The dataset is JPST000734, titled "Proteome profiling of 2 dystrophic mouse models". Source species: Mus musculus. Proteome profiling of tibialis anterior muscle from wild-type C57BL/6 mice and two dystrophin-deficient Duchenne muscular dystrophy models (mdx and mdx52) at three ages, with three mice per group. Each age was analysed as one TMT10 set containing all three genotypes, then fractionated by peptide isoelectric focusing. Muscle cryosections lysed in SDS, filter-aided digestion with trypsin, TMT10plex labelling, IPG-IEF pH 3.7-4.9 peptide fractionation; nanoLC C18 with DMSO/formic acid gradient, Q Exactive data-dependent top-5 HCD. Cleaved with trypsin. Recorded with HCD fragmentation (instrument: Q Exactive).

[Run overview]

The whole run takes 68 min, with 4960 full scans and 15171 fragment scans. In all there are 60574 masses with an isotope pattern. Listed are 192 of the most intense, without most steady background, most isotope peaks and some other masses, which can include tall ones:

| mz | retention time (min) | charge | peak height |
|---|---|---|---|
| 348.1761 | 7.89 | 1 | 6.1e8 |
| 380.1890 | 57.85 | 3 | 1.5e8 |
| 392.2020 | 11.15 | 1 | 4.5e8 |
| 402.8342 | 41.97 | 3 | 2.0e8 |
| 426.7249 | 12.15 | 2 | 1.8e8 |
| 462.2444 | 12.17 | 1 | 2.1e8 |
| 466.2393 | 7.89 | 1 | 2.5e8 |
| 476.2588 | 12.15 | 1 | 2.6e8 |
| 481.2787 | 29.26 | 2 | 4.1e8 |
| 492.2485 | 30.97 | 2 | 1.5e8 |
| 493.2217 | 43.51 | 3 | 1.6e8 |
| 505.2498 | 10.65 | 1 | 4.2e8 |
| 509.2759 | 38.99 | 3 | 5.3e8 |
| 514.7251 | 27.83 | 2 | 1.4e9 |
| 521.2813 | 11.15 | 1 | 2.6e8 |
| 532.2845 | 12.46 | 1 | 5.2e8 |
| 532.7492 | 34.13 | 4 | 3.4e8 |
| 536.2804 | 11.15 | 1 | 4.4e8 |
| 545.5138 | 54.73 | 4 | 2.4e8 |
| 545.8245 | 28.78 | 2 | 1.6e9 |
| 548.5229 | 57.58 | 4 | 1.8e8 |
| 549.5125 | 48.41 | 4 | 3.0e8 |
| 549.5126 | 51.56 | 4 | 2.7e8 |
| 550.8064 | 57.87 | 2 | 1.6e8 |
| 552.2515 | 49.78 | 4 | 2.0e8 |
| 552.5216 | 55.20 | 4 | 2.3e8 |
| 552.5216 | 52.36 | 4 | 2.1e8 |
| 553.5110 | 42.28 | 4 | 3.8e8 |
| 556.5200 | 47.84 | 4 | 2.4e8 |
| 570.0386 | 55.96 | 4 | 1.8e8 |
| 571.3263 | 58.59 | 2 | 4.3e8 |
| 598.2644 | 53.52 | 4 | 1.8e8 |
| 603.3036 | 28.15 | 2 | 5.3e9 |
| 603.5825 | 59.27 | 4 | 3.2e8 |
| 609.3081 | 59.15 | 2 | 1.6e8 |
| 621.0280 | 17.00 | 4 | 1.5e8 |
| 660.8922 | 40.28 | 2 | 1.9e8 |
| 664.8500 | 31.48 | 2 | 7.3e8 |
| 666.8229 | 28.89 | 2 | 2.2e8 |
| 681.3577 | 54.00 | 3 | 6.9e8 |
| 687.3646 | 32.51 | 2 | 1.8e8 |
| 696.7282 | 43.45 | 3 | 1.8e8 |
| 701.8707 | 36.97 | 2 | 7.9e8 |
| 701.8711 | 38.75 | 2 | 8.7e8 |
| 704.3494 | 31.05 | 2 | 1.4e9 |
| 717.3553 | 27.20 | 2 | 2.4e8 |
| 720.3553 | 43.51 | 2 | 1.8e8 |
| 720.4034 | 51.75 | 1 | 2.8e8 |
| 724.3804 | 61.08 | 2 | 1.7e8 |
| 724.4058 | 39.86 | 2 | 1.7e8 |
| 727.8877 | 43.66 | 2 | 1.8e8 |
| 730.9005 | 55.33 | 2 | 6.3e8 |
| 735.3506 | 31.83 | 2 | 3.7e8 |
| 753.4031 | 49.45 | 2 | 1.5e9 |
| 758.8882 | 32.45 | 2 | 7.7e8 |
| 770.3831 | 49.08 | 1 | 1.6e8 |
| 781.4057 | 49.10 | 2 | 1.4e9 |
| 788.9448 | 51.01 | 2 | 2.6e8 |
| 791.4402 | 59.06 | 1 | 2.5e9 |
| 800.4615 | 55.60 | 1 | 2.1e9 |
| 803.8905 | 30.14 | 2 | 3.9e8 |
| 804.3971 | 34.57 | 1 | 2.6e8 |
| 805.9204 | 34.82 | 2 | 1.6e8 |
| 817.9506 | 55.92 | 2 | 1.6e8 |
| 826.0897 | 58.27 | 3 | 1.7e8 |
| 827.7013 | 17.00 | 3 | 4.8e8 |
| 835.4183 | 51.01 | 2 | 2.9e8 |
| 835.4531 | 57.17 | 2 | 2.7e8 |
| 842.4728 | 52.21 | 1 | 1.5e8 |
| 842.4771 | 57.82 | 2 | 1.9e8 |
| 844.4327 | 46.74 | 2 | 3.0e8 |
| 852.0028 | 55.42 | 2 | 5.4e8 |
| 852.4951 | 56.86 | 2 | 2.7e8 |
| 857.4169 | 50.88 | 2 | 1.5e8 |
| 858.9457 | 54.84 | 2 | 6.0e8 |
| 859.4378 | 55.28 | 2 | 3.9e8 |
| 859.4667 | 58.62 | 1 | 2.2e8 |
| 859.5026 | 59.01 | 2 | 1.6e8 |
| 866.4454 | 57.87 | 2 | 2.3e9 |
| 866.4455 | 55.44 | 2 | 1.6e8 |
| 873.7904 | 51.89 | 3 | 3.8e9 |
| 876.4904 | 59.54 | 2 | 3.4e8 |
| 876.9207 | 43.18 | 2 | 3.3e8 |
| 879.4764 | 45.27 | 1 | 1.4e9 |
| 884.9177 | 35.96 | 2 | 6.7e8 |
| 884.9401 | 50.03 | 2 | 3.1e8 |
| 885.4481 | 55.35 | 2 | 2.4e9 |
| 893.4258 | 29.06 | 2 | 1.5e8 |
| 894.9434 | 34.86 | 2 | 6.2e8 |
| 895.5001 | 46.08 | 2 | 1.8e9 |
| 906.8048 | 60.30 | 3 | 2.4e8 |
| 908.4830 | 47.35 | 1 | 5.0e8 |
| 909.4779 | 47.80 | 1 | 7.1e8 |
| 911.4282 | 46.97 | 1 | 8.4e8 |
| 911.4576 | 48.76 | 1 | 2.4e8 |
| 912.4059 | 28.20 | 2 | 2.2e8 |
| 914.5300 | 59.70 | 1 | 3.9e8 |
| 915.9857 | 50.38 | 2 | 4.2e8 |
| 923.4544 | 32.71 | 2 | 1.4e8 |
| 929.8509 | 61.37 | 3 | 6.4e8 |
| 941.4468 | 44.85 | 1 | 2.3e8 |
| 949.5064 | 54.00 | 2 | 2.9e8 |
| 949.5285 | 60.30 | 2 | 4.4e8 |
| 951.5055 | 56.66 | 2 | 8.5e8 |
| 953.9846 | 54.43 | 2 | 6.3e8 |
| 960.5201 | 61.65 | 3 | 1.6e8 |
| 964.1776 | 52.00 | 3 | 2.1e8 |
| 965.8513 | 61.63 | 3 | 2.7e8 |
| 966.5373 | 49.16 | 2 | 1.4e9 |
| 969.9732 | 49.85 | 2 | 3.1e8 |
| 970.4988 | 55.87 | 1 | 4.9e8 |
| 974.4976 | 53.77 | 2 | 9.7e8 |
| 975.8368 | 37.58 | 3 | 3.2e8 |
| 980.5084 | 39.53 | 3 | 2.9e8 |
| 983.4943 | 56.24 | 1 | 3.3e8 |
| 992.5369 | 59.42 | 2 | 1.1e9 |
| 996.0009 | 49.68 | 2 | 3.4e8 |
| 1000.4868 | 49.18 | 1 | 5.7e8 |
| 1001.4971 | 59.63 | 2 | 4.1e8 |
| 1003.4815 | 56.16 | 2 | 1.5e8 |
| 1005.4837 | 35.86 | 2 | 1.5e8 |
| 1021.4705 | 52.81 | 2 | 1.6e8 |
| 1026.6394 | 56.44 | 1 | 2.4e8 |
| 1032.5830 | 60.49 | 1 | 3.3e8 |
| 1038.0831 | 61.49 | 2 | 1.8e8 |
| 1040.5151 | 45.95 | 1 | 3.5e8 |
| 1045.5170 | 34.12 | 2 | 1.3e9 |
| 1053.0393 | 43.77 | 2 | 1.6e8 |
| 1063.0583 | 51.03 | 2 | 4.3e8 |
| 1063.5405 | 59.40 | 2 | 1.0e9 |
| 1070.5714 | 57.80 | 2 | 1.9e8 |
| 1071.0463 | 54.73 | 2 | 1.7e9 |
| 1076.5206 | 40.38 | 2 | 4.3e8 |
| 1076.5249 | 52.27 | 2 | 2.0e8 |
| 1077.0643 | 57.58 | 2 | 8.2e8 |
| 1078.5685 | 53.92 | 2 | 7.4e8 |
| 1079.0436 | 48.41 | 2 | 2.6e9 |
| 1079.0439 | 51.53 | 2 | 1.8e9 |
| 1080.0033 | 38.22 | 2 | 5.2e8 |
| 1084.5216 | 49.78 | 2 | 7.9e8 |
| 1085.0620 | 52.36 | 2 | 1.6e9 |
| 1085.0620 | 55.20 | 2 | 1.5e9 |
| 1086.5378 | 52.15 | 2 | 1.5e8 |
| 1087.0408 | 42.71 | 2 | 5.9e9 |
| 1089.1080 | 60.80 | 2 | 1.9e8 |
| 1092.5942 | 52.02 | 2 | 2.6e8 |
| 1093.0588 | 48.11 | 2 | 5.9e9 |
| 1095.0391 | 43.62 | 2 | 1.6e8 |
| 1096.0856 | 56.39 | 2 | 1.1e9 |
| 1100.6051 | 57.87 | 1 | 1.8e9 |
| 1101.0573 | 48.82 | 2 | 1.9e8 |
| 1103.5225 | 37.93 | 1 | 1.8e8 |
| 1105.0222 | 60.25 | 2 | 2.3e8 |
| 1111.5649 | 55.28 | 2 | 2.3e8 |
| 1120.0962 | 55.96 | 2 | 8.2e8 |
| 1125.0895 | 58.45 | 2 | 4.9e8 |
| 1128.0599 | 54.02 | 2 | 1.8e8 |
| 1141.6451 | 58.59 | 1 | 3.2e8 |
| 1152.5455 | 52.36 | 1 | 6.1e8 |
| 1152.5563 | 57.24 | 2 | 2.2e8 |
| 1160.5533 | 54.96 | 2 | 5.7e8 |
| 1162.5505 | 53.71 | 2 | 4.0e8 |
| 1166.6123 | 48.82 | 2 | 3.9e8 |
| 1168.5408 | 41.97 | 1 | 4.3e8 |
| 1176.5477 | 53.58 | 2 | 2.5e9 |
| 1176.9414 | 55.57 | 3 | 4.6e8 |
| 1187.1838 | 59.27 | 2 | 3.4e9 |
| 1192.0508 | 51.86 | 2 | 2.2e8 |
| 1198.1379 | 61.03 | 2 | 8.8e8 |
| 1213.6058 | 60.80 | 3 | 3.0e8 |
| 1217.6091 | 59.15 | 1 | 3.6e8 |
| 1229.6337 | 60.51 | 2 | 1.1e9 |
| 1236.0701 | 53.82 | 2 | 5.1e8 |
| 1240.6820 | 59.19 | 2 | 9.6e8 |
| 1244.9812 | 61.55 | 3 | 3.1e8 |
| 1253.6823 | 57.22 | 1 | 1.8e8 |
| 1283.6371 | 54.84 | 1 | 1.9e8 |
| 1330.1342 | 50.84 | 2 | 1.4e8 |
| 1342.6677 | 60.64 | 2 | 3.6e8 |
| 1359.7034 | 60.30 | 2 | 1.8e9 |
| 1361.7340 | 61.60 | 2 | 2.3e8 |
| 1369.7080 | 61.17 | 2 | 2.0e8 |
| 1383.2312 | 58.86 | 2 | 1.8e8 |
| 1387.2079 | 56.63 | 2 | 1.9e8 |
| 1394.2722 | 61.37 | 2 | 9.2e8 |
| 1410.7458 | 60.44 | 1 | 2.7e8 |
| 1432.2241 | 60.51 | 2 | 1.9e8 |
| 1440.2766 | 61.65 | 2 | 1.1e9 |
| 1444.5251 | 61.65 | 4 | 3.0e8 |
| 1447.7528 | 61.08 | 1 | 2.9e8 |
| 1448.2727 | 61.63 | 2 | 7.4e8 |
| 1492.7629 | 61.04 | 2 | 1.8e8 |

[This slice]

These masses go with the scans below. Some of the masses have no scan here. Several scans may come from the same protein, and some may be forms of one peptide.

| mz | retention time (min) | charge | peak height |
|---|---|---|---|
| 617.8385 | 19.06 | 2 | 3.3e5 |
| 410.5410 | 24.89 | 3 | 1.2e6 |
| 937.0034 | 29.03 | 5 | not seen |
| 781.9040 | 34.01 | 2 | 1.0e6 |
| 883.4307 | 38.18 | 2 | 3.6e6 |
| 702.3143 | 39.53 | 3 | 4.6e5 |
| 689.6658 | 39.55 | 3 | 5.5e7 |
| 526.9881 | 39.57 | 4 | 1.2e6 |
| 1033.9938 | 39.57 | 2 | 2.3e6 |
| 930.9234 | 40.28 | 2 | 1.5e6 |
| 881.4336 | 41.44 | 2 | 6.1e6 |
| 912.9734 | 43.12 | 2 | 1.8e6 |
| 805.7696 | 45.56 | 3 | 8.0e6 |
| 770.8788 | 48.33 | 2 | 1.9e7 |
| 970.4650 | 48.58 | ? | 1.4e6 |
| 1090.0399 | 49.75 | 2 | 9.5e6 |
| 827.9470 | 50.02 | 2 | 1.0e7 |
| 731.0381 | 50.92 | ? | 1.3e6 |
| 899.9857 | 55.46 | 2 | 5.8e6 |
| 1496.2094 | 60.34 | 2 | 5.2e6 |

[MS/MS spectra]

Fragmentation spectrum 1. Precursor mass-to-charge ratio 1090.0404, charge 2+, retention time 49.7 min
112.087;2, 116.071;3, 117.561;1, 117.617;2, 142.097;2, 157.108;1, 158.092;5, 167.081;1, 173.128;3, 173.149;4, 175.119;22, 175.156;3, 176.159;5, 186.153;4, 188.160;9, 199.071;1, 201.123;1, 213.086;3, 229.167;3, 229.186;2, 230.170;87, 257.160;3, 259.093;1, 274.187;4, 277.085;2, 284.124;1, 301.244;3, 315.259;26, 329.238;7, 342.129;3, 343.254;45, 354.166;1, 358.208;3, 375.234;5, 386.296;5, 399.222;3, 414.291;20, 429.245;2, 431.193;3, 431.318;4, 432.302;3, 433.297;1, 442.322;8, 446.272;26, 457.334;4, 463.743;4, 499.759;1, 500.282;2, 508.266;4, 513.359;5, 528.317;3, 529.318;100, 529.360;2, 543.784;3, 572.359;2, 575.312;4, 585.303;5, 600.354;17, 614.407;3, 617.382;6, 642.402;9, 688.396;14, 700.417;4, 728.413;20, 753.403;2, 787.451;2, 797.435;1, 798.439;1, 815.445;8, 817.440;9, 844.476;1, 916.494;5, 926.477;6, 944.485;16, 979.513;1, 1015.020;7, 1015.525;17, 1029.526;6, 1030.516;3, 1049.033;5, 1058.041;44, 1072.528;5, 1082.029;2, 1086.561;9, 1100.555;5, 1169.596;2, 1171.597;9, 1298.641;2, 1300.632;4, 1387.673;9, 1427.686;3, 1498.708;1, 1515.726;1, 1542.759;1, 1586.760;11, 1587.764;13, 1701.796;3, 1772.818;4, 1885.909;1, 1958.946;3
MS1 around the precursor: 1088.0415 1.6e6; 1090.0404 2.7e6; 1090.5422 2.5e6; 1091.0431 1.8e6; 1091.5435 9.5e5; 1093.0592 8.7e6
Peak annotations:
* 175.119 = y1 +R
* 274.187 = y2 +V
* 375.234 = y3 +T
* 446.272 = y4 +A
* 575.312 = y5 +E
* 688.396 = y6 +I
* 817.440 = y7 +E
* 343.254 = b1 +(tmt)-L
* 414.291 = b2 +A
* 529.318 = b3 +D
* 600.354 = b4 +A
* 728.413 = b5 +Q
* 815.445 = b6 +S
* 944.485 = b7 +E
* 1015.525 = b8 +A
* 1086.561 = b9 +A
* 157.108 = y1-H2O
* 158.092 = y1-NH3
* 257.160 = y2-NH3
* 358.208 = y3-NH3
* 429.245 = y4-NH3
* 1029.526 = y9-CH4SO
* 1100.555 = y10-CH4SO
* 1171.597 = y11-CH4SO
* 1300.632 = y12-CH4SO
* 1387.673 = y13-CH4SO
* 1515.726 = y14-CH4SO
* 1701.796 = y16-CH4SO
* 1772.818 = y17-CH4SO
* 797.435 = b6-H2O
* 926.477 = b7-H2O
* 1169.596 = b10-CH4SO
* 1298.641 = b11-CH4SO
* 1427.686 = b12-CH4SO
* 1586.760 = b13-H2O
* 315.259 = a1
* 386.296 = a2
* 572.359 = a4
* 700.417 = a5
* 787.451 = a6
* 916.494 = a7
* 1058.041 = p-CH4SO++
* 173.128 = int TV-CO
* 201.123 = int TV
* 259.093 = int EE
* 277.085 = int M(ox)E
* 112.087 = Imm-R-NH3
* 230.170 = tag ion
* 1587.764 = b13-H2O isotope
Ranked matches:
- (tmt)-LADAQSEAAM(ox)EEIEATVR [0.99]

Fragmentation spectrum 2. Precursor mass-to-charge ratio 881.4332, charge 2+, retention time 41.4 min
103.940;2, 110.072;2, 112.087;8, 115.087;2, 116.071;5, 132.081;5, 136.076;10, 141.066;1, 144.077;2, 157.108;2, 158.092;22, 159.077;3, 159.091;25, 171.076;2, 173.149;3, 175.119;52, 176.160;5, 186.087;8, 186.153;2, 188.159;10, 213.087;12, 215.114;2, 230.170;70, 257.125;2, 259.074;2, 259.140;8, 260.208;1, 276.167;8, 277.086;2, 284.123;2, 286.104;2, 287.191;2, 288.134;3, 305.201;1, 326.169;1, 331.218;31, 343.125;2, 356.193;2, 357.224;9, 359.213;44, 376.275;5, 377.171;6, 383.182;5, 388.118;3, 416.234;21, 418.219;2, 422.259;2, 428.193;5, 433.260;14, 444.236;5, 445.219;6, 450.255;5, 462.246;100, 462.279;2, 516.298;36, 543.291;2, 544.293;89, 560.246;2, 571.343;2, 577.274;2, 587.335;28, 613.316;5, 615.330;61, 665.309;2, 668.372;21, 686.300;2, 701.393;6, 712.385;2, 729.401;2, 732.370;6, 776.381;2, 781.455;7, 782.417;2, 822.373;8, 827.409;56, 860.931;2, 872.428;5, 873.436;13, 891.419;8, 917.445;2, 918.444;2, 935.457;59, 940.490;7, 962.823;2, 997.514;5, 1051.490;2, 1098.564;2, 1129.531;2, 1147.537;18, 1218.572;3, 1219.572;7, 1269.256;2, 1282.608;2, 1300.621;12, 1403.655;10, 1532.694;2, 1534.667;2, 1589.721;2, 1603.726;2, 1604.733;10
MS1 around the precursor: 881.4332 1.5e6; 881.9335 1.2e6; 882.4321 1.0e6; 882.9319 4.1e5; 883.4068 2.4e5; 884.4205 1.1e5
Peak annotations:
* 175.119 = y1 +R
* 276.167 = y2 +T
* 462.246 = y3 +W
* 577.274 = y4 +D
* 822.373 = y7 +GTS
* 935.457 = y8 +L
* 1147.537 = y10 +PD
* 1218.572 = y11 +A
* 1403.655 = y13 +GQ
* 359.213 = b1 +(tmt)-E
* 416.234 = b2 +G
* 544.293 = b3 +Q
* 615.330 = b4 +A
* 712.385 = b5 +P
* 827.409 = b6 +D
* 940.490 = b7 +L
* 997.514 = b8 +G
* 1098.564 = b9 +T
* 1300.621 = b11 +SD
* 157.108 = y1-H2O
* 158.092 = y1-NH3
* 259.140 = y2-NH3
* 444.236 = y3-H2O
* 445.219 = y3-NH3
* 560.246 = y4-NH3
* 917.445 = y8-H2O
* 1129.531 = y10-H2O
* 665.309 = y12-NH3++
* 1282.608 = b11-H2O
* 331.218 = a1
* 516.298 = a3
* 587.335 = a4
* 872.428 = p-H2O++
* 141.066 = int GT-H2O
* 159.077 = int GT
* 186.087 = int GQ
* 213.087 = int PD
* 257.125 = int GQA
* 284.123 = int APD
* 288.134 = int WT
* 326.169 = int PDL
* 112.087 = Imm-R-NH3
* 159.091 = Imm-W
* 230.170 = tag ion
* 918.444 = y8-H2O isotope
Ranked matches:
- (tmt)-EGQAPDLGTSDWTR [0.99]

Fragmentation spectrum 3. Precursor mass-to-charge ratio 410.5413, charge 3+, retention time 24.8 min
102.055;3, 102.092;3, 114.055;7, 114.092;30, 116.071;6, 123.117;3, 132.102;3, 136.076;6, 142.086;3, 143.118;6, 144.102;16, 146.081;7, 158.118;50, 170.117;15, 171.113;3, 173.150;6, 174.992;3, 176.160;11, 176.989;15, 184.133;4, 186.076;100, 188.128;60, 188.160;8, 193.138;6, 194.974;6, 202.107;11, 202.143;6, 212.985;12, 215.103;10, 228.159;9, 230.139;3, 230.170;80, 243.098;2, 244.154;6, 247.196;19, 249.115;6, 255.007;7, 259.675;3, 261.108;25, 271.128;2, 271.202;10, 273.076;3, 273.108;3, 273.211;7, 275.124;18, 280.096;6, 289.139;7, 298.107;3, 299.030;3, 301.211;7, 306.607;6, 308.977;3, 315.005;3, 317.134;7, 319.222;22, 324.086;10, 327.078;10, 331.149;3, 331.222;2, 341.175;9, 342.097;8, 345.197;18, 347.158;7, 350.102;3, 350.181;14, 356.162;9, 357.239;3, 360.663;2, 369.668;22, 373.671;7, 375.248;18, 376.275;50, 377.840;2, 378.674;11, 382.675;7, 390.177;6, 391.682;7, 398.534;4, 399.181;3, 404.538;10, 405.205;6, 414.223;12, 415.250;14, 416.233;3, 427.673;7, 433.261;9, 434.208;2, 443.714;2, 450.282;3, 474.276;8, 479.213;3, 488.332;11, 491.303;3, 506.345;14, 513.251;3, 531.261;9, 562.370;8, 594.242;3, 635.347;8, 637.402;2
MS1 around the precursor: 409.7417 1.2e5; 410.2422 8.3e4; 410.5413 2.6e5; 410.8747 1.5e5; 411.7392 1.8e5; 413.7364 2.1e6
Peak annotations: nothing assigned
Ranked matches: no peptide assigned

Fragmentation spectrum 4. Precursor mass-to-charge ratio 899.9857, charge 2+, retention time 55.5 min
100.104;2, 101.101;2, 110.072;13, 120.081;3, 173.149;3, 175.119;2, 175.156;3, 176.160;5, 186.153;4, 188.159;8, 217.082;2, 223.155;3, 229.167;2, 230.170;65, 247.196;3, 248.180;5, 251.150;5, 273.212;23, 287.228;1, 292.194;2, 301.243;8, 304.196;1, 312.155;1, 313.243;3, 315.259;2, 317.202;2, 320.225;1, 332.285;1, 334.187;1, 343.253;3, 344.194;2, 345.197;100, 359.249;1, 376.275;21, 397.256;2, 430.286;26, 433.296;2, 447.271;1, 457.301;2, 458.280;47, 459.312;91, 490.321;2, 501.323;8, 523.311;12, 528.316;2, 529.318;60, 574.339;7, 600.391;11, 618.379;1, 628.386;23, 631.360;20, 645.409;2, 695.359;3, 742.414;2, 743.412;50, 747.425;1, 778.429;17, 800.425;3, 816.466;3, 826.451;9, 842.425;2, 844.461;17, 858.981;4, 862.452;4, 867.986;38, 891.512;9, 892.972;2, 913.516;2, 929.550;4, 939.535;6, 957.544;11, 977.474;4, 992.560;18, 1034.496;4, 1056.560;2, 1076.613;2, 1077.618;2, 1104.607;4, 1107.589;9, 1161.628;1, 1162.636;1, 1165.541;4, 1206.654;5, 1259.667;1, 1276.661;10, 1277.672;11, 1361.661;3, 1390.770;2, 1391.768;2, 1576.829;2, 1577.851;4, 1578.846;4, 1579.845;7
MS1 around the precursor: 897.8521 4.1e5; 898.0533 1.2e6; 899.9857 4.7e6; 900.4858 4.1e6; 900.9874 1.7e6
Peak annotations:
* 376.275 = y1 +K(tmt)
* 523.311 = y2 +M(ox)
* 695.359 = y4 +GD
* 842.425 = y5 +F
* 1056.560 = y7 +TL
* 345.197 = b1 +(tmt)-D
* 458.280 = b2 +I
* 529.318 = b3 +A
* 628.386 = b4 +V
* 743.412 = b5 +D
* 844.461 = b6 +T
* 957.544 = b7 +L
* 1104.607 = b8 +F
* 1161.628 = b9 +G
* 1276.661 = b10 +D
* 359.249 = y1-NH3
* 459.312 = y2-CH4SO
* 574.339 = y3-CH4SO
* 631.360 = y4-CH4SO
* 778.429 = y5-CH4SO
* 891.512 = y6-CH4SO
* 992.560 = y7-CH4SO
* 1107.589 = y8-CH4SO
* 1206.654 = y9-CH4SO
* 1390.770 = y11-CH4SO
* 826.451 = b6-H2O
* 939.535 = b7-H2O
* 317.202 = a1
* 430.286 = a2
* 501.323 = a3
* 600.391 = a4
* 816.466 = a6
* 929.550 = a7
* 1076.613 = a8
* 867.986 = p-CH4SO++
* 217.082 = int DT
* 120.081 = Imm-F
* 230.170 = tag ion
* 1077.618 = a8 isotope
* 1162.636 = b9 isotope
* 1277.672 = b10 isotope
* 1391.768 = y11-CH4SO isotope
Ranked matches:
- (tmt)-DIAVDTLFGDM(ox)K(tmt) [0.99]

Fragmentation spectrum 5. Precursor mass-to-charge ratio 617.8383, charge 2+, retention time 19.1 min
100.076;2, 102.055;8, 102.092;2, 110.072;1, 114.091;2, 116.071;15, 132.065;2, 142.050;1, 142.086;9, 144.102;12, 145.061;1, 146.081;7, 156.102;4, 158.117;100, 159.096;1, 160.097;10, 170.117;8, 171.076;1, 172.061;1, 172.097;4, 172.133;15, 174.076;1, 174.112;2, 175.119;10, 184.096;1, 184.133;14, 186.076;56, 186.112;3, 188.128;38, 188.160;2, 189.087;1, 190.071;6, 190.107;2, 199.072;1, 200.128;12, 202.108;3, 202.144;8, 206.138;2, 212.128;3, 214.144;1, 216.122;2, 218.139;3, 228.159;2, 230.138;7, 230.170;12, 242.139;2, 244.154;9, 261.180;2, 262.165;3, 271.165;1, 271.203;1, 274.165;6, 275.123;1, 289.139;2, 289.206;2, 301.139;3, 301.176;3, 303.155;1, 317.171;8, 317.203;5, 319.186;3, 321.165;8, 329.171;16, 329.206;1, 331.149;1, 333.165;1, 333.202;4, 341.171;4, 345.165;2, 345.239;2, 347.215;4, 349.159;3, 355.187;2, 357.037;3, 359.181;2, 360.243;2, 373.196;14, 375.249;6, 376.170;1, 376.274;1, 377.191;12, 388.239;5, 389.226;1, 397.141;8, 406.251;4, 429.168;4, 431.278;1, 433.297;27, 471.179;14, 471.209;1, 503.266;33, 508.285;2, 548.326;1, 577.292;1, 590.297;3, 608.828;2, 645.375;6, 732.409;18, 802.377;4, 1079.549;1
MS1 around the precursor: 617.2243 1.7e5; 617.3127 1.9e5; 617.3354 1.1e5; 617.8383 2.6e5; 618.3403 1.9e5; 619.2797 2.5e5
Peak annotations:
* 376.274 = y1 +K(tmt)
* 433.297 = y2 +G
* 548.326 = y3 +D
* 645.375 = y4 +P
* 732.409 = y5 +S
* 317.203 = b1 +(tmt)-S
* 388.239 = b2 +A
* 503.266 = b3 +N(deam)
* 590.297 = b4 +S
* 802.377 = b6 +PD
* 289.206 = a1
* 360.243 = a2
* 608.828 = p-H2O++
* 230.170 = tag ion
Ranked matches:
- (tmt)-SAN(deam)SPDGK(tmt) [0.99]

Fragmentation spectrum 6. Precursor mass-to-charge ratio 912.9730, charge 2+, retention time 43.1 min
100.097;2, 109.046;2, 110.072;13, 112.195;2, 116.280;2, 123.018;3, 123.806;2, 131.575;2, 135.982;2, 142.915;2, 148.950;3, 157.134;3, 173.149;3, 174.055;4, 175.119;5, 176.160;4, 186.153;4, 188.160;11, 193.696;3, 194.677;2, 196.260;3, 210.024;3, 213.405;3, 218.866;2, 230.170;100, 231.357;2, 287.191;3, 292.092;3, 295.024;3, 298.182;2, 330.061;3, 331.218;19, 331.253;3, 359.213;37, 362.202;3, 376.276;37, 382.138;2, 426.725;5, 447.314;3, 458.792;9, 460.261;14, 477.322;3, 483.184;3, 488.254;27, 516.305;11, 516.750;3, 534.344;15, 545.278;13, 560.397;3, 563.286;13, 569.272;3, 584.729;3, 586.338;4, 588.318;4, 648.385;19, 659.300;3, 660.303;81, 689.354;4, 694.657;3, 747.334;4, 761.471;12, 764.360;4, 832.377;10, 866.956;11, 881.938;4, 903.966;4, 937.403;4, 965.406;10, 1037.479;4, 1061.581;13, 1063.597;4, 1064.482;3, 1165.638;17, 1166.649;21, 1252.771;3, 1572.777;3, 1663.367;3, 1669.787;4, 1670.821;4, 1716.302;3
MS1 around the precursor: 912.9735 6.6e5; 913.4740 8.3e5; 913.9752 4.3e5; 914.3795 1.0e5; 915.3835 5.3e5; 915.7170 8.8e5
Peak annotations:
* 376.276 = y1 +K(tmt)
* 477.322 = y2 +T
* 534.344 = y3 +G
* 648.385 = y4 +N
* 761.471 = y5 +L
* 1165.638 = y8 +SW(diox)V
* 359.213 = b1 +(tmt)-E
* 488.254 = b2 +E
* 545.278 = b3 +G
* 660.303 = b4 +D
* 747.334 = b5 +S
* 965.406 = b6 +W(diox)
* 1061.581 = y7-NH3
* 331.218 = a1
* 460.261 = a2
* 937.403 = a6
* 903.966 = p-H2O++
* 230.170 = tag ion
* 1166.649 = y8 isotope
Ranked matches:
- (tmt)-EEGDSW(diox)VLNGTK(tmt) [0.90]

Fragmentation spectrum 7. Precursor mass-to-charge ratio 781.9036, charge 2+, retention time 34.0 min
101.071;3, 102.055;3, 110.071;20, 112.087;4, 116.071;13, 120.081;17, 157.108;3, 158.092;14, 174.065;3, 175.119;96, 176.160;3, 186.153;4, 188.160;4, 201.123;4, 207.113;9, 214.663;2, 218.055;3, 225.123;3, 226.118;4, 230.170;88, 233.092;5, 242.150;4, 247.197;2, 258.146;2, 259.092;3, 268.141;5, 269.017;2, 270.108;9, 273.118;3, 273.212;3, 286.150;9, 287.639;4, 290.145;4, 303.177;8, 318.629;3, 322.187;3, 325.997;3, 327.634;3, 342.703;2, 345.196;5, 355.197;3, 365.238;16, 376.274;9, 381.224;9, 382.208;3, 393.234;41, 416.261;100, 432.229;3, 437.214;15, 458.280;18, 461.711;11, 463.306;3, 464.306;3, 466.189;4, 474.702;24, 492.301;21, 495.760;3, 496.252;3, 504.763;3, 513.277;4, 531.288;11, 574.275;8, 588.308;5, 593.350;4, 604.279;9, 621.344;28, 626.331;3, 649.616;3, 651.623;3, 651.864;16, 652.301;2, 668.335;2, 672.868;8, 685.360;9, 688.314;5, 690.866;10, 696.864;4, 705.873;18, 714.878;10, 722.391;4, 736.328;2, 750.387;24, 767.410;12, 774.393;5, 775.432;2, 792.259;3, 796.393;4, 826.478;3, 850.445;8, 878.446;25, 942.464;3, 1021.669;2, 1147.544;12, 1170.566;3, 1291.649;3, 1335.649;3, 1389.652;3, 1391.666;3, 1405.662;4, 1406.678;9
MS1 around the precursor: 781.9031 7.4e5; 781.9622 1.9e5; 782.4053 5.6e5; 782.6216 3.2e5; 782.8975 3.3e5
Peak annotations:
* 175.119 = y1 +R
* 303.177 = y2 +Q
* 416.261 = y3 +L
* 531.288 = y4 +N(deam)
* 588.308 = y5 +G
* 685.360 = y6 +P
* 942.464 = y8 +EQ
* 1170.566 = y10 +VE
* 393.234 = b1 +(tmt)-Y
* 492.301 = b2 +V
* 621.344 = b3 +E
* 750.387 = b4 +E
* 878.446 = b5 +Q
* 1147.544 = b8 +PGN(deam)
* 157.108 = y1-H2O
* 158.092 = y1-NH3
* 286.150 = y2-NH3
* 513.277 = y4-H2O
* 668.335 = y6-NH3
* 796.393 = y7-NH3
* 365.238 = a1
* 464.306 = a2
* 593.350 = a3
* 722.391 = a4
* 850.445 = a5
* 226.118 = int QP
* 242.150 = int LQ
* 259.092 = int EE
* 270.108 = int PGN(deam)
* 101.071 = Imm-Q
* 102.055 = Imm-E
* 112.087 = Imm-R-NH3
* 230.170 = tag ion
Ranked matches:
- (tmt)-YVEEQPGN(deam)LQR [0.99]

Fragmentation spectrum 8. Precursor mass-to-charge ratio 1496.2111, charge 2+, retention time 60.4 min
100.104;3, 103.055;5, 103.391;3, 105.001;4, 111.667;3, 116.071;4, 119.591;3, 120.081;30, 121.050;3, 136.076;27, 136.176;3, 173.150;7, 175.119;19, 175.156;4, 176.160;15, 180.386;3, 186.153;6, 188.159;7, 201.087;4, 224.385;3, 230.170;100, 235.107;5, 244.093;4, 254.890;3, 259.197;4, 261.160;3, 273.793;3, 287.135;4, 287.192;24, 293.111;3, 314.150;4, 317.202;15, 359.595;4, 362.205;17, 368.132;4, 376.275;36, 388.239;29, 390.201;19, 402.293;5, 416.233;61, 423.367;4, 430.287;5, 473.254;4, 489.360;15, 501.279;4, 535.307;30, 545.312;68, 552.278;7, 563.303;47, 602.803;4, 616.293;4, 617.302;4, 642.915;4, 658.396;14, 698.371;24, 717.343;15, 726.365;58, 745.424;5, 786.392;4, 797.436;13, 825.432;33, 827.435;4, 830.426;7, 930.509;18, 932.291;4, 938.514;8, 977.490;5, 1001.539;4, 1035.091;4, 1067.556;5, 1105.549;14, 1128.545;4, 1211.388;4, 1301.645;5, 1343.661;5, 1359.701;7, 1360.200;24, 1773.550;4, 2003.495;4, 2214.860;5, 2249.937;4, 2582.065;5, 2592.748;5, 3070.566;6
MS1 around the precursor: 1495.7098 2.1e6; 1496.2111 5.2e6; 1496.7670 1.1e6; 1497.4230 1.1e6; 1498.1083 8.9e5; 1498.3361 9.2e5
Peak annotations:
* 175.119 = y1 +R
* 552.278 = y4 +TFE
* 287.192 = b1 +(tmt)-G
* 416.233 = b2 +E
* 563.303 = b3 +F
* 726.365 = b4 +Y
* 825.432 = b5 +V
* 938.514 = b6 +I
* 1067.556 = b7 +E
* 1301.645 = b9 +YA
* 287.135 = y2-NH3
* 259.197 = a1
* 388.239 = a2
* 535.307 = a3
* 698.371 = a4
* 797.436 = a5
* 120.081 = Imm-F
* 136.076 = Imm-Y
* 230.170 = tag ion
Ranked matches:
- (tmt)-GEFYVIEYAAC(cam)DATYNEIVTFER at M+2 [0.75]
- (tmt)-GEFYVIEYAAC(cam)DATYN(deam)EIVTFER at M+1 [0.15]

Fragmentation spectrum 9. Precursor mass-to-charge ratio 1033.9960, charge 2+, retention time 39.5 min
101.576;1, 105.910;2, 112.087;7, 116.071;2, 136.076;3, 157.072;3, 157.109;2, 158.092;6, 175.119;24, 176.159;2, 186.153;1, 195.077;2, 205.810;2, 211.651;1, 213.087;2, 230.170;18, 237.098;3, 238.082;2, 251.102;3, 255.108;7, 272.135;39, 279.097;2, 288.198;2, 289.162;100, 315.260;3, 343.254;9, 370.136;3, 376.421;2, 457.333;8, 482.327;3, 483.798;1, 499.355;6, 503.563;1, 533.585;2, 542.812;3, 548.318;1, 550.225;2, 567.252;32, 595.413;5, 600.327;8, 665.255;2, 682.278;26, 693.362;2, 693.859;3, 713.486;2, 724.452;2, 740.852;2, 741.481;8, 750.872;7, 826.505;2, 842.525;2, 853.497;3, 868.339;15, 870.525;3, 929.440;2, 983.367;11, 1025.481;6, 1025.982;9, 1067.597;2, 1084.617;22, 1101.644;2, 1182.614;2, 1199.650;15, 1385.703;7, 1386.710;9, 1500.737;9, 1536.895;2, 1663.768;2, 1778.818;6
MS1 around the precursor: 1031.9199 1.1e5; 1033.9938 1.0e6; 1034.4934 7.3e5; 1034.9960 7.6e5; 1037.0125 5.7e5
Peak annotations:
* 175.119 = y1 +R
* 289.162 = y2 +N
* 567.252 = y4 +YD
* 682.278 = y5 +D
* 868.339 = y7 +AD
* 983.367 = y8 +D
* 343.254 = b1 +(tmt)-I
* 499.355 = b2 +R
* 741.481 = b4 +LE
* 870.525 = b5 +E
* 1084.617 = b7 +VD
* 542.812 = b7++
* 1199.650 = b8 +D
* 600.327 = b8++
* 1385.703 = b10 +AD
* 693.362 = b10++
* 1500.737 = b11 +D
* 750.872 = b11++
* 1778.818 = b13 +YD
* 157.109 = y1-H2O
* 158.092 = y1-NH3
* 272.135 = y2-NH3
* 550.225 = y4-NH3
* 665.255 = y5-NH3
* 482.327 = b2-NH3
* 595.413 = b3-NH3
* 724.452 = b4-NH3
* 853.497 = b5-NH3
* 1067.597 = b7-NH3
* 1182.614 = b8-NH3
* 315.260 = a1
* 713.486 = a4
* 842.525 = a5
* 1025.481 = p-NH3++
* 251.102 = int DY-CO
* 279.097 = int DY
* 112.087 = Imm-R-NH3
* 136.076 = Imm-Y
* 230.170 = tag ion
* 693.859 = b10++ isotope
* 1025.982 = p-NH3++ isotope
* 1386.710 = b10 isotope
Ranked matches:
- (tmt)-IRLEEVDDADDYDNR [0.99]

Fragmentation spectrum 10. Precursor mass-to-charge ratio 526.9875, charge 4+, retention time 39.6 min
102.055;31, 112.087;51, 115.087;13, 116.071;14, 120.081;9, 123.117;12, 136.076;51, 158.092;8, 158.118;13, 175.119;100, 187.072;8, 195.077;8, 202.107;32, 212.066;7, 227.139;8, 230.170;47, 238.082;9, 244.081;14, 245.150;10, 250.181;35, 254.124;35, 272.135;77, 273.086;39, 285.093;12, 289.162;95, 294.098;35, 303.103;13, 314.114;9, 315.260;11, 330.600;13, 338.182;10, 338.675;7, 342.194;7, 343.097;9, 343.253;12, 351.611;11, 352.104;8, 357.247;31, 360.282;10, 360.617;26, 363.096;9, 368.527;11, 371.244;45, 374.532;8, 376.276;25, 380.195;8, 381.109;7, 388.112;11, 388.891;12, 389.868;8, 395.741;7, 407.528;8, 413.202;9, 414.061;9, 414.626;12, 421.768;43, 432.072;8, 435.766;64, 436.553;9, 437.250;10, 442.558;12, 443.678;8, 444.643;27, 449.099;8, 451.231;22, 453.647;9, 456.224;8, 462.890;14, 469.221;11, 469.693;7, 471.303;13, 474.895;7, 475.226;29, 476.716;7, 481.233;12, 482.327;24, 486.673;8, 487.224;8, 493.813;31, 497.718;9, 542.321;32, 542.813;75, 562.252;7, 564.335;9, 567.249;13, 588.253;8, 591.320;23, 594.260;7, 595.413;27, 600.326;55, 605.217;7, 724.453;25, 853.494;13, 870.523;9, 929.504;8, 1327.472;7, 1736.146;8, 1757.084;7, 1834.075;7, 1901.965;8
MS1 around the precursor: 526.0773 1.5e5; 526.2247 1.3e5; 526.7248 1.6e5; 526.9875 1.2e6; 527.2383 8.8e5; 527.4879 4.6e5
Against scan 9, the neutral mass is about 37.94 Da heavier. Recurring here: scan 9's b1, b5, b7++, b8++, y1 and y2.
Peak annotations:
* 175.119 = y1 +R
* 289.162 = y2 +N
* 360.617 = y5++ +DYD(k)
* 343.253 = b1 +(tmt)-I
* 250.181 = b2++ +R
* 371.244 = b4++ +LE
* 870.523 = b5 +E
* 435.766 = b5++
* 542.813 = b7++ +VD
* 600.326 = b8++ +D
* 158.092 = y1-NH3
* 272.135 = y2-NH3
* 352.104 = y5-NH3++
* 444.643 = y7-H2O++
* 482.327 = b2-NH3
* 595.413 = b3-NH3
* 724.453 = b4-NH3
* 853.494 = b5-NH3
* 591.320 = b8-H2O++
* 315.260 = a1
* 187.072 = int DA
* 102.055 = Imm-E
* 112.087 = Imm-R-NH3
* 136.076 = Imm-Y
* 230.170 = tag ion
Ranked matches:
- (tmt)-IRLEEVDDADDYDNR and a potassium ion in place of a proton (+37.956 Da), position not fixed by the fragments [0.90]

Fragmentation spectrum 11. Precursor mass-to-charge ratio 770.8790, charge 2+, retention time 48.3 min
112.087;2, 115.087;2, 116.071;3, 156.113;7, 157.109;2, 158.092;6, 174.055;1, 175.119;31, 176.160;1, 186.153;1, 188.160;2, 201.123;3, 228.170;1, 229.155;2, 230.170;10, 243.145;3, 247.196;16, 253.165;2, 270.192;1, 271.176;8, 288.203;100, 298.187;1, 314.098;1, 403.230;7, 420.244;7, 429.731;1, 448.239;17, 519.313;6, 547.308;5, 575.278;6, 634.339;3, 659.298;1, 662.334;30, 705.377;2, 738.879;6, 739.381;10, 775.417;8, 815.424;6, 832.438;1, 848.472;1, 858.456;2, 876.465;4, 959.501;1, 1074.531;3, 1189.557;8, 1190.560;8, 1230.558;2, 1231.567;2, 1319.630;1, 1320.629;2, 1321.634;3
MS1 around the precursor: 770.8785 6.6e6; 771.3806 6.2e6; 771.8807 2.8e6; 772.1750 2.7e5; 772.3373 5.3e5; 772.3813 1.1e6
Peak annotations:
* 175.119 = y1 +R
* 288.203 = y2 +I
* 403.230 = y3 +D
* 448.239 = b1 +(tmt)-W(diox)
* 547.308 = b2 +V
* 662.334 = b3 +D
* 775.417 = b4 +L
* 876.465 = b5 +T
* 157.109 = y1-H2O
* 158.092 = y1-NH3
* 270.192 = y2-H2O
* 271.176 = y2-NH3
* 815.424 = y7-CH4SO
* 858.456 = b5-H2O
* 959.501 = b6-CH4SO
* 1074.531 = b7-CH4SO
* 1189.557 = b8-CH4SO
* 420.244 = a1
* 519.313 = a2
* 634.339 = a3
* 848.472 = a5
* 738.879 = p-CH4SO++
* 112.087 = Imm-R-NH3
* 230.170 = tag ion
* 739.381 = p-CH4SO++ isotope
* 1190.560 = b8-CH4SO isotope
Ranked matches:
- (tmt)-W(diox)VDLTM(ox)DDIR [0.90]

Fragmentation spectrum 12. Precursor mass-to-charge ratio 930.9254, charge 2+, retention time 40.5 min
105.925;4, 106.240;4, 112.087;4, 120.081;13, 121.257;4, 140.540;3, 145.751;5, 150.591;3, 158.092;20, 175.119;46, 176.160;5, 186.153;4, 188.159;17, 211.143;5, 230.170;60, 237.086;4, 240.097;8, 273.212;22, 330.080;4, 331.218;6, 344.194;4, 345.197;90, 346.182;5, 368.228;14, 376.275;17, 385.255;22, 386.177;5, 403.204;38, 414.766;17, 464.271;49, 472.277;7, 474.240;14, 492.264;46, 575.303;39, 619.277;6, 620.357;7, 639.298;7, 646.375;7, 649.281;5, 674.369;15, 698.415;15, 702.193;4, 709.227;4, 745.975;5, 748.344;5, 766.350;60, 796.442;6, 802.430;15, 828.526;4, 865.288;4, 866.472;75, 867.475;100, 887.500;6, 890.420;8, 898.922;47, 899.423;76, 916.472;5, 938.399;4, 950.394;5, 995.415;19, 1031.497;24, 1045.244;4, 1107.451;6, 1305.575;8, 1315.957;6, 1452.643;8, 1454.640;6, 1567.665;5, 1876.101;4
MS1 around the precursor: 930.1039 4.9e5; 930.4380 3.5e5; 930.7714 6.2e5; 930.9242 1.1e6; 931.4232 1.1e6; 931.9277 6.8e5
Peak annotations:
* 175.119 = y1 +R
* 346.182 = y3 +NG
* 403.204 = y4 +G
* 619.277 = y6 +SE
* 766.350 = y7 +F
* 938.399 = y9 +GD
* 995.415 = y10 +G
* 345.197 = b1 +(tmt)-D
* 492.264 = b2 +F
* 639.298 = b3 +M(ox)
* 158.092 = y1-NH3
* 386.177 = y4-NH3
* 748.344 = y7-H2O
* 1305.575 = y13-CH4SO
* 1452.643 = y14-CH4SO
* 575.303 = b3-CH4SO
* 674.369 = b4-CH4SO
* 802.430 = b5-CH4SO
* 916.472 = b7-CH4SO
* 1031.497 = b8-CH4SO
* 464.271 = a2
* 898.922 = p-CH4SO++
* 112.087 = Imm-R-NH3
* 120.081 = Imm-F
* 230.170 = tag ion
* 899.423 = p-CH4SO++ isotope
Ranked matches:
- (tmt)-DFM(ox)VQGGDFSEGNGR [0.99]

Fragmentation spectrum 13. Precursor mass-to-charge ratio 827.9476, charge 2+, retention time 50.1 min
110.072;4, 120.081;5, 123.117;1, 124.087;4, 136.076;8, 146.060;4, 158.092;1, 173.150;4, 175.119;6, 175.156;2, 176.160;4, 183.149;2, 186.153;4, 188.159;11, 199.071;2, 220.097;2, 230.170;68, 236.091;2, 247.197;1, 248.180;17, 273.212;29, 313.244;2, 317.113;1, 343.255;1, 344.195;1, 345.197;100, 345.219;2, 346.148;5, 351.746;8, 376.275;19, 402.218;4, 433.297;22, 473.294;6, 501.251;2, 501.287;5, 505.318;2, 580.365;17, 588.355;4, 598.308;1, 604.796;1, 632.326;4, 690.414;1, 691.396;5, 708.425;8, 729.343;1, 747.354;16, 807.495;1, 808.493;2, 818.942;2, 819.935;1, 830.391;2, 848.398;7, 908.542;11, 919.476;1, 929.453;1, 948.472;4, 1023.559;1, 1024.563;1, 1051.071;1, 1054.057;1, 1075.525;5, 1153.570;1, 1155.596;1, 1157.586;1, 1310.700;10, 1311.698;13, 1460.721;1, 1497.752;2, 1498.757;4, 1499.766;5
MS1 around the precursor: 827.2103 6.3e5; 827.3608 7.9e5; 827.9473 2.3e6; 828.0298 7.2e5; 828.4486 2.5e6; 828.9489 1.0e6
Peak annotations:
* 376.275 = y1 +K(tmt)
* 433.297 = y2 +G
* 580.365 = y3 +F
* 708.425 = y4 +Q
* 807.495 = y5 +V
* 908.542 = y6 +T
* 1023.559 = y7 +D
* 1310.700 = y10 +GVM
* 345.197 = b1 +(tmt)-N(deam)
* 402.218 = b2 +G
* 501.287 = b3 +V
* 632.326 = b4 +M
* 747.354 = b5 +D
* 848.398 = b6 +T
* 1075.525 = b8 +VQ
* 690.414 = y4-H2O
* 691.396 = y4-NH3
* 729.343 = b5-H2O
* 830.391 = b6-H2O
* 929.453 = b7-H2O
* 473.294 = a3
* 818.942 = p-H2O++
* 120.081 = Imm-F
* 230.170 = tag ion
* 1024.563 = y7 isotope
* 1311.698 = y10 isotope
Ranked matches:
- (tmt)-N(deam)GVMDTVQFGK(tmt) [0.99]

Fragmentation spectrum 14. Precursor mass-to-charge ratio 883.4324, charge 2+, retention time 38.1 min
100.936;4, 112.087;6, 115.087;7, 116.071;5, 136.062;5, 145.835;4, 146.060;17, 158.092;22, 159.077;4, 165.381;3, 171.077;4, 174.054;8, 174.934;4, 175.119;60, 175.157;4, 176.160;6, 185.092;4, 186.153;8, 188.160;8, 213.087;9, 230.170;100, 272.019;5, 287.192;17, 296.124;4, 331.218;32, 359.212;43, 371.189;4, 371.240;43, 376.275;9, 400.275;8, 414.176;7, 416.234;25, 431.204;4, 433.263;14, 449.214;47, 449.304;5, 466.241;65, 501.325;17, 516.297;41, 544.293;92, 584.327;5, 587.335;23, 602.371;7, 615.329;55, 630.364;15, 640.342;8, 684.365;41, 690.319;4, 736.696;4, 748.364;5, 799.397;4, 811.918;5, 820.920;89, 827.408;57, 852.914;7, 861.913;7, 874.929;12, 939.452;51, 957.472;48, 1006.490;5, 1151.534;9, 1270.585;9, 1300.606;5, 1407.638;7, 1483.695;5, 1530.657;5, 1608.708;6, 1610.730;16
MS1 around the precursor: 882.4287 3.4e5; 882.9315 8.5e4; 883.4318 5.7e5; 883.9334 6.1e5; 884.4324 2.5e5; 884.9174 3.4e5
Compared with scan 2, this peptide measures about 4.00 Da heavier. The peaks in common include that scan's b1, b2, b3, b4, b6 and y1. Shifted by that mass: that scan's y3 to 466.241, y8 to 939.452, y10 to 1151.534, y13 to 1407.638.
Peak annotations:
* 175.119 = y1 +R
* 466.241 = y3 +W(kyn)T
* 939.452 = y8
* 1151.534 = y10 +PD
* 1407.638 = y13 +GQA
* 359.212 = b1 +(tmt)-E
* 416.234 = b2 +G
* 544.293 = b3 +Q
* 615.329 = b4 +A
* 827.408 = b6 +PD
* 158.092 = y1-NH3
* 449.214 = y3-NH3
* 331.218 = a1
* 516.297 = a3
* 587.335 = a4
* 159.077 = int GT
* 185.092 = int PD-CO
* 213.087 = int PD
* 112.087 = Imm-R-NH3
* 230.170 = tag ion
Ranked matches:
- (tmt)-EGQAPDLGTSDW(kyn)TR [0.90]

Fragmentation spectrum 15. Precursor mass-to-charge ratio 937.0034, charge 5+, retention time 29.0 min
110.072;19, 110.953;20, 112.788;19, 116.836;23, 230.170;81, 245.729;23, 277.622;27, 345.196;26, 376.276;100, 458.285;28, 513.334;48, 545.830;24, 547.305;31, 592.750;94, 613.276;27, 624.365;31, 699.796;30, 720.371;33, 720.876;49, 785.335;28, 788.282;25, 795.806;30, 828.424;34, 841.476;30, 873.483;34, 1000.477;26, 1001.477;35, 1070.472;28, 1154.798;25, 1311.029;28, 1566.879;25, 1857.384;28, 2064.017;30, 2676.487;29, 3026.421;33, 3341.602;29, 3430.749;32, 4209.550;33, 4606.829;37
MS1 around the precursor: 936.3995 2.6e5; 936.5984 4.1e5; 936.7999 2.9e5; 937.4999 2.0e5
Peak annotations:
* 376.276 = y1 +K(tmt)
* 513.334 = y2 +H
* 547.305 = y7++
* 720.371 = y11++
* 1000.477 = y16++
* 345.196 = b1 +(tmt)-D
* 458.285 = b2 +L
* 592.750 = b8++
* 624.365 = y3-NH3
* 110.072 = Imm-H
* 230.170 = tag ion
* 720.876 = y11++ isotope
Ranked matches:
- (tmt)-DLHDDDEDEEM(ox)AETADGDSMNVEESSQGSTTSDHLQHK(tmt) at M+2 [0.35]
- (tmt)-DLHDDDEDEEMAETADGDSM(ox)NVEESSQGSTTSDHLQHK(tmt) at M+2 [0.25]

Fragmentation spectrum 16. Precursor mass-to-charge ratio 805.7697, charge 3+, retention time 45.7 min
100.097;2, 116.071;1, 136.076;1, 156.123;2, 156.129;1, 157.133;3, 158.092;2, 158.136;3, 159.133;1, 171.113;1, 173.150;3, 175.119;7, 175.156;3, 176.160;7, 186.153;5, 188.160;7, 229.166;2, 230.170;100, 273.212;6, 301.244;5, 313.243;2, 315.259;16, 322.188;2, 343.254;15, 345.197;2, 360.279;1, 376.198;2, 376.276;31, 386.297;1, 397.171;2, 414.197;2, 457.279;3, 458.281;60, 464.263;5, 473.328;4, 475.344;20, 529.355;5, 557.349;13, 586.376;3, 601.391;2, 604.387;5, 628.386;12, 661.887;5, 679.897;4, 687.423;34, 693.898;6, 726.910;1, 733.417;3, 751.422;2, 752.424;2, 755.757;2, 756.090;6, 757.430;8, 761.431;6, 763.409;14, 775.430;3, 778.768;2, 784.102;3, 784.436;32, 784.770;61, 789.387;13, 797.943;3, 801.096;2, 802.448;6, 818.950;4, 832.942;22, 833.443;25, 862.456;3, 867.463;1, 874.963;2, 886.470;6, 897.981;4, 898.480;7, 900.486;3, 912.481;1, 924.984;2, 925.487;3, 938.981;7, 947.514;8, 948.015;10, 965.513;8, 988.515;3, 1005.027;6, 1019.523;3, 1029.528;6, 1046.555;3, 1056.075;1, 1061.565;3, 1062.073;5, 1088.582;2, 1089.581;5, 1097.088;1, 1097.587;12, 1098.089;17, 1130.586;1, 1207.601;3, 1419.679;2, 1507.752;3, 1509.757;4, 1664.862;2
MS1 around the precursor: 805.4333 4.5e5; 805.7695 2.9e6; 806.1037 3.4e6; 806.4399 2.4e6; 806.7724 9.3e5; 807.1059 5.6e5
Peak annotations:
* 376.276 = y1 +K(tmt)
* 475.344 = y2 +V
* 604.387 = y3 +E
* 751.422 = y4 +M(ox)
* 343.254 = b1 +(tmt)-I
* 458.281 = b2 +D
* 557.349 = b3 +V
* 628.386 = b4 +A
* 757.430 = b5 +E
* 886.470 = b6 +E
* 1029.528 = b7 +E(me)
* 693.898 = b8++ +K(tmt)
* 775.430 = b9++ +Y
* 832.942 = b10++ +D
* 586.376 = y3-H2O
* 687.423 = y4-CH4SO
* 733.417 = y4-H2O
* 802.448 = y5-CH4SO
* 965.513 = y6-CH4SO
* 315.259 = a1
* 529.355 = a3
* 784.436 = p-CH4SO+++
* 136.076 = Imm-Y
* 230.170 = tag ion
* 784.770 = p-CH4SO+++ isotope
* 833.443 = b10++ isotope
Ranked matches:
- (tmt)-IDVAEEE(me)K(tmt)YDM(ox)EVK(tmt) [0.60]
- (tmt)-IDVAEE(me)EK(tmt)YDM(ox)EVK(tmt) [0.30]

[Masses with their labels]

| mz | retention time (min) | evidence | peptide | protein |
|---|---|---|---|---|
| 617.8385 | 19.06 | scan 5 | (tmt)-SAN(deam)SPDGK(tmt) | Eef2 |
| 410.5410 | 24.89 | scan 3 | no label | - |
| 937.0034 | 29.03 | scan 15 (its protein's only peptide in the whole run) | (tmt)-DLHDDDEDEEM(ox)AETADGDSMNVEESSQGSTTSDHLQHK(tmt) at M+2 (only a guess) | Ppp1r2, if the peptide is right (rests on one peptide) |
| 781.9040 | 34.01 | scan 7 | (tmt)-YVEEQPGN(deam)LQR | Apool |
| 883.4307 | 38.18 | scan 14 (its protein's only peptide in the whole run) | (tmt)-EGQAPDLGTSDW(kyn)TR | Mapt (rests on one peptide) |
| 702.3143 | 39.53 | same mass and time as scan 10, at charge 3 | (tmt)-IRLEEVDDADDYDNR plus a potassium ion in place of a proton (+37.956 Da), site not determined | Capn1 |
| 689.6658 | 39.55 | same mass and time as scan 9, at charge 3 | (tmt)-IRLEEVDDADDYDNR | Capn1 |
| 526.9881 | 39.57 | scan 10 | (tmt)-IRLEEVDDADDYDNR and a potassium ion in place of a proton (+37.956 Da), position not fixed by the fragments | Capn1 |
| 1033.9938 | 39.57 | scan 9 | (tmt)-IRLEEVDDADDYDNR | Capn1 |
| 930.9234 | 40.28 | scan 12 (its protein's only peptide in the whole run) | (tmt)-DFM(ox)VQGGDFSEGNGR | Ppig (rests on one peptide) |
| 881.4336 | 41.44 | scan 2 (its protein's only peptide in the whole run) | (tmt)-EGQAPDLGTSDWTR | Mapt (rests on one peptide) |
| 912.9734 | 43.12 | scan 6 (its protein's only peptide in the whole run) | (tmt)-EEGDSW(diox)VLNGTK(tmt) | Acads (rests on one peptide) |
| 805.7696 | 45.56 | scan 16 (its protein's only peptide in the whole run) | (tmt)-IDVAEEE(me)K(tmt)YDM(ox)EVK(tmt) (site uncertain) | Tnni2 (rests on one peptide) |
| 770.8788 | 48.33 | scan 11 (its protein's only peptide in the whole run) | (tmt)-W(diox)VDLTM(ox)DDIR | Pitpna (rests on one peptide) |
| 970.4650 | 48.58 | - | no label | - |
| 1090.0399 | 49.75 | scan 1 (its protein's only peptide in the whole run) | (tmt)-LADAQSEAAM(ox)EEIEATVR | Hscb (rests on one peptide) |
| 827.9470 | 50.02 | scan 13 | (tmt)-N(deam)GVMDTVQFGK(tmt) | Apool |
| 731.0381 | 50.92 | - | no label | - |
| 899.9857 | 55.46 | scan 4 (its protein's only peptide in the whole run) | (tmt)-DIAVDTLFGDM(ox)K(tmt) | Narf (rests on one peptide) |
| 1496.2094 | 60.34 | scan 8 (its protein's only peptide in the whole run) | (tmt)-GEFYVIEYAAC(cam)DATYNEIVTFER at M+2 (uncertain) | Fxr1 (rests on one peptide) |

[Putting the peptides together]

- Scans 7 and 13: 2 peptides of MICOS complex subunit Mic27 (Apool, Q78IK4). These scans cover residues 53-63 and 88-98 of its 265 residues.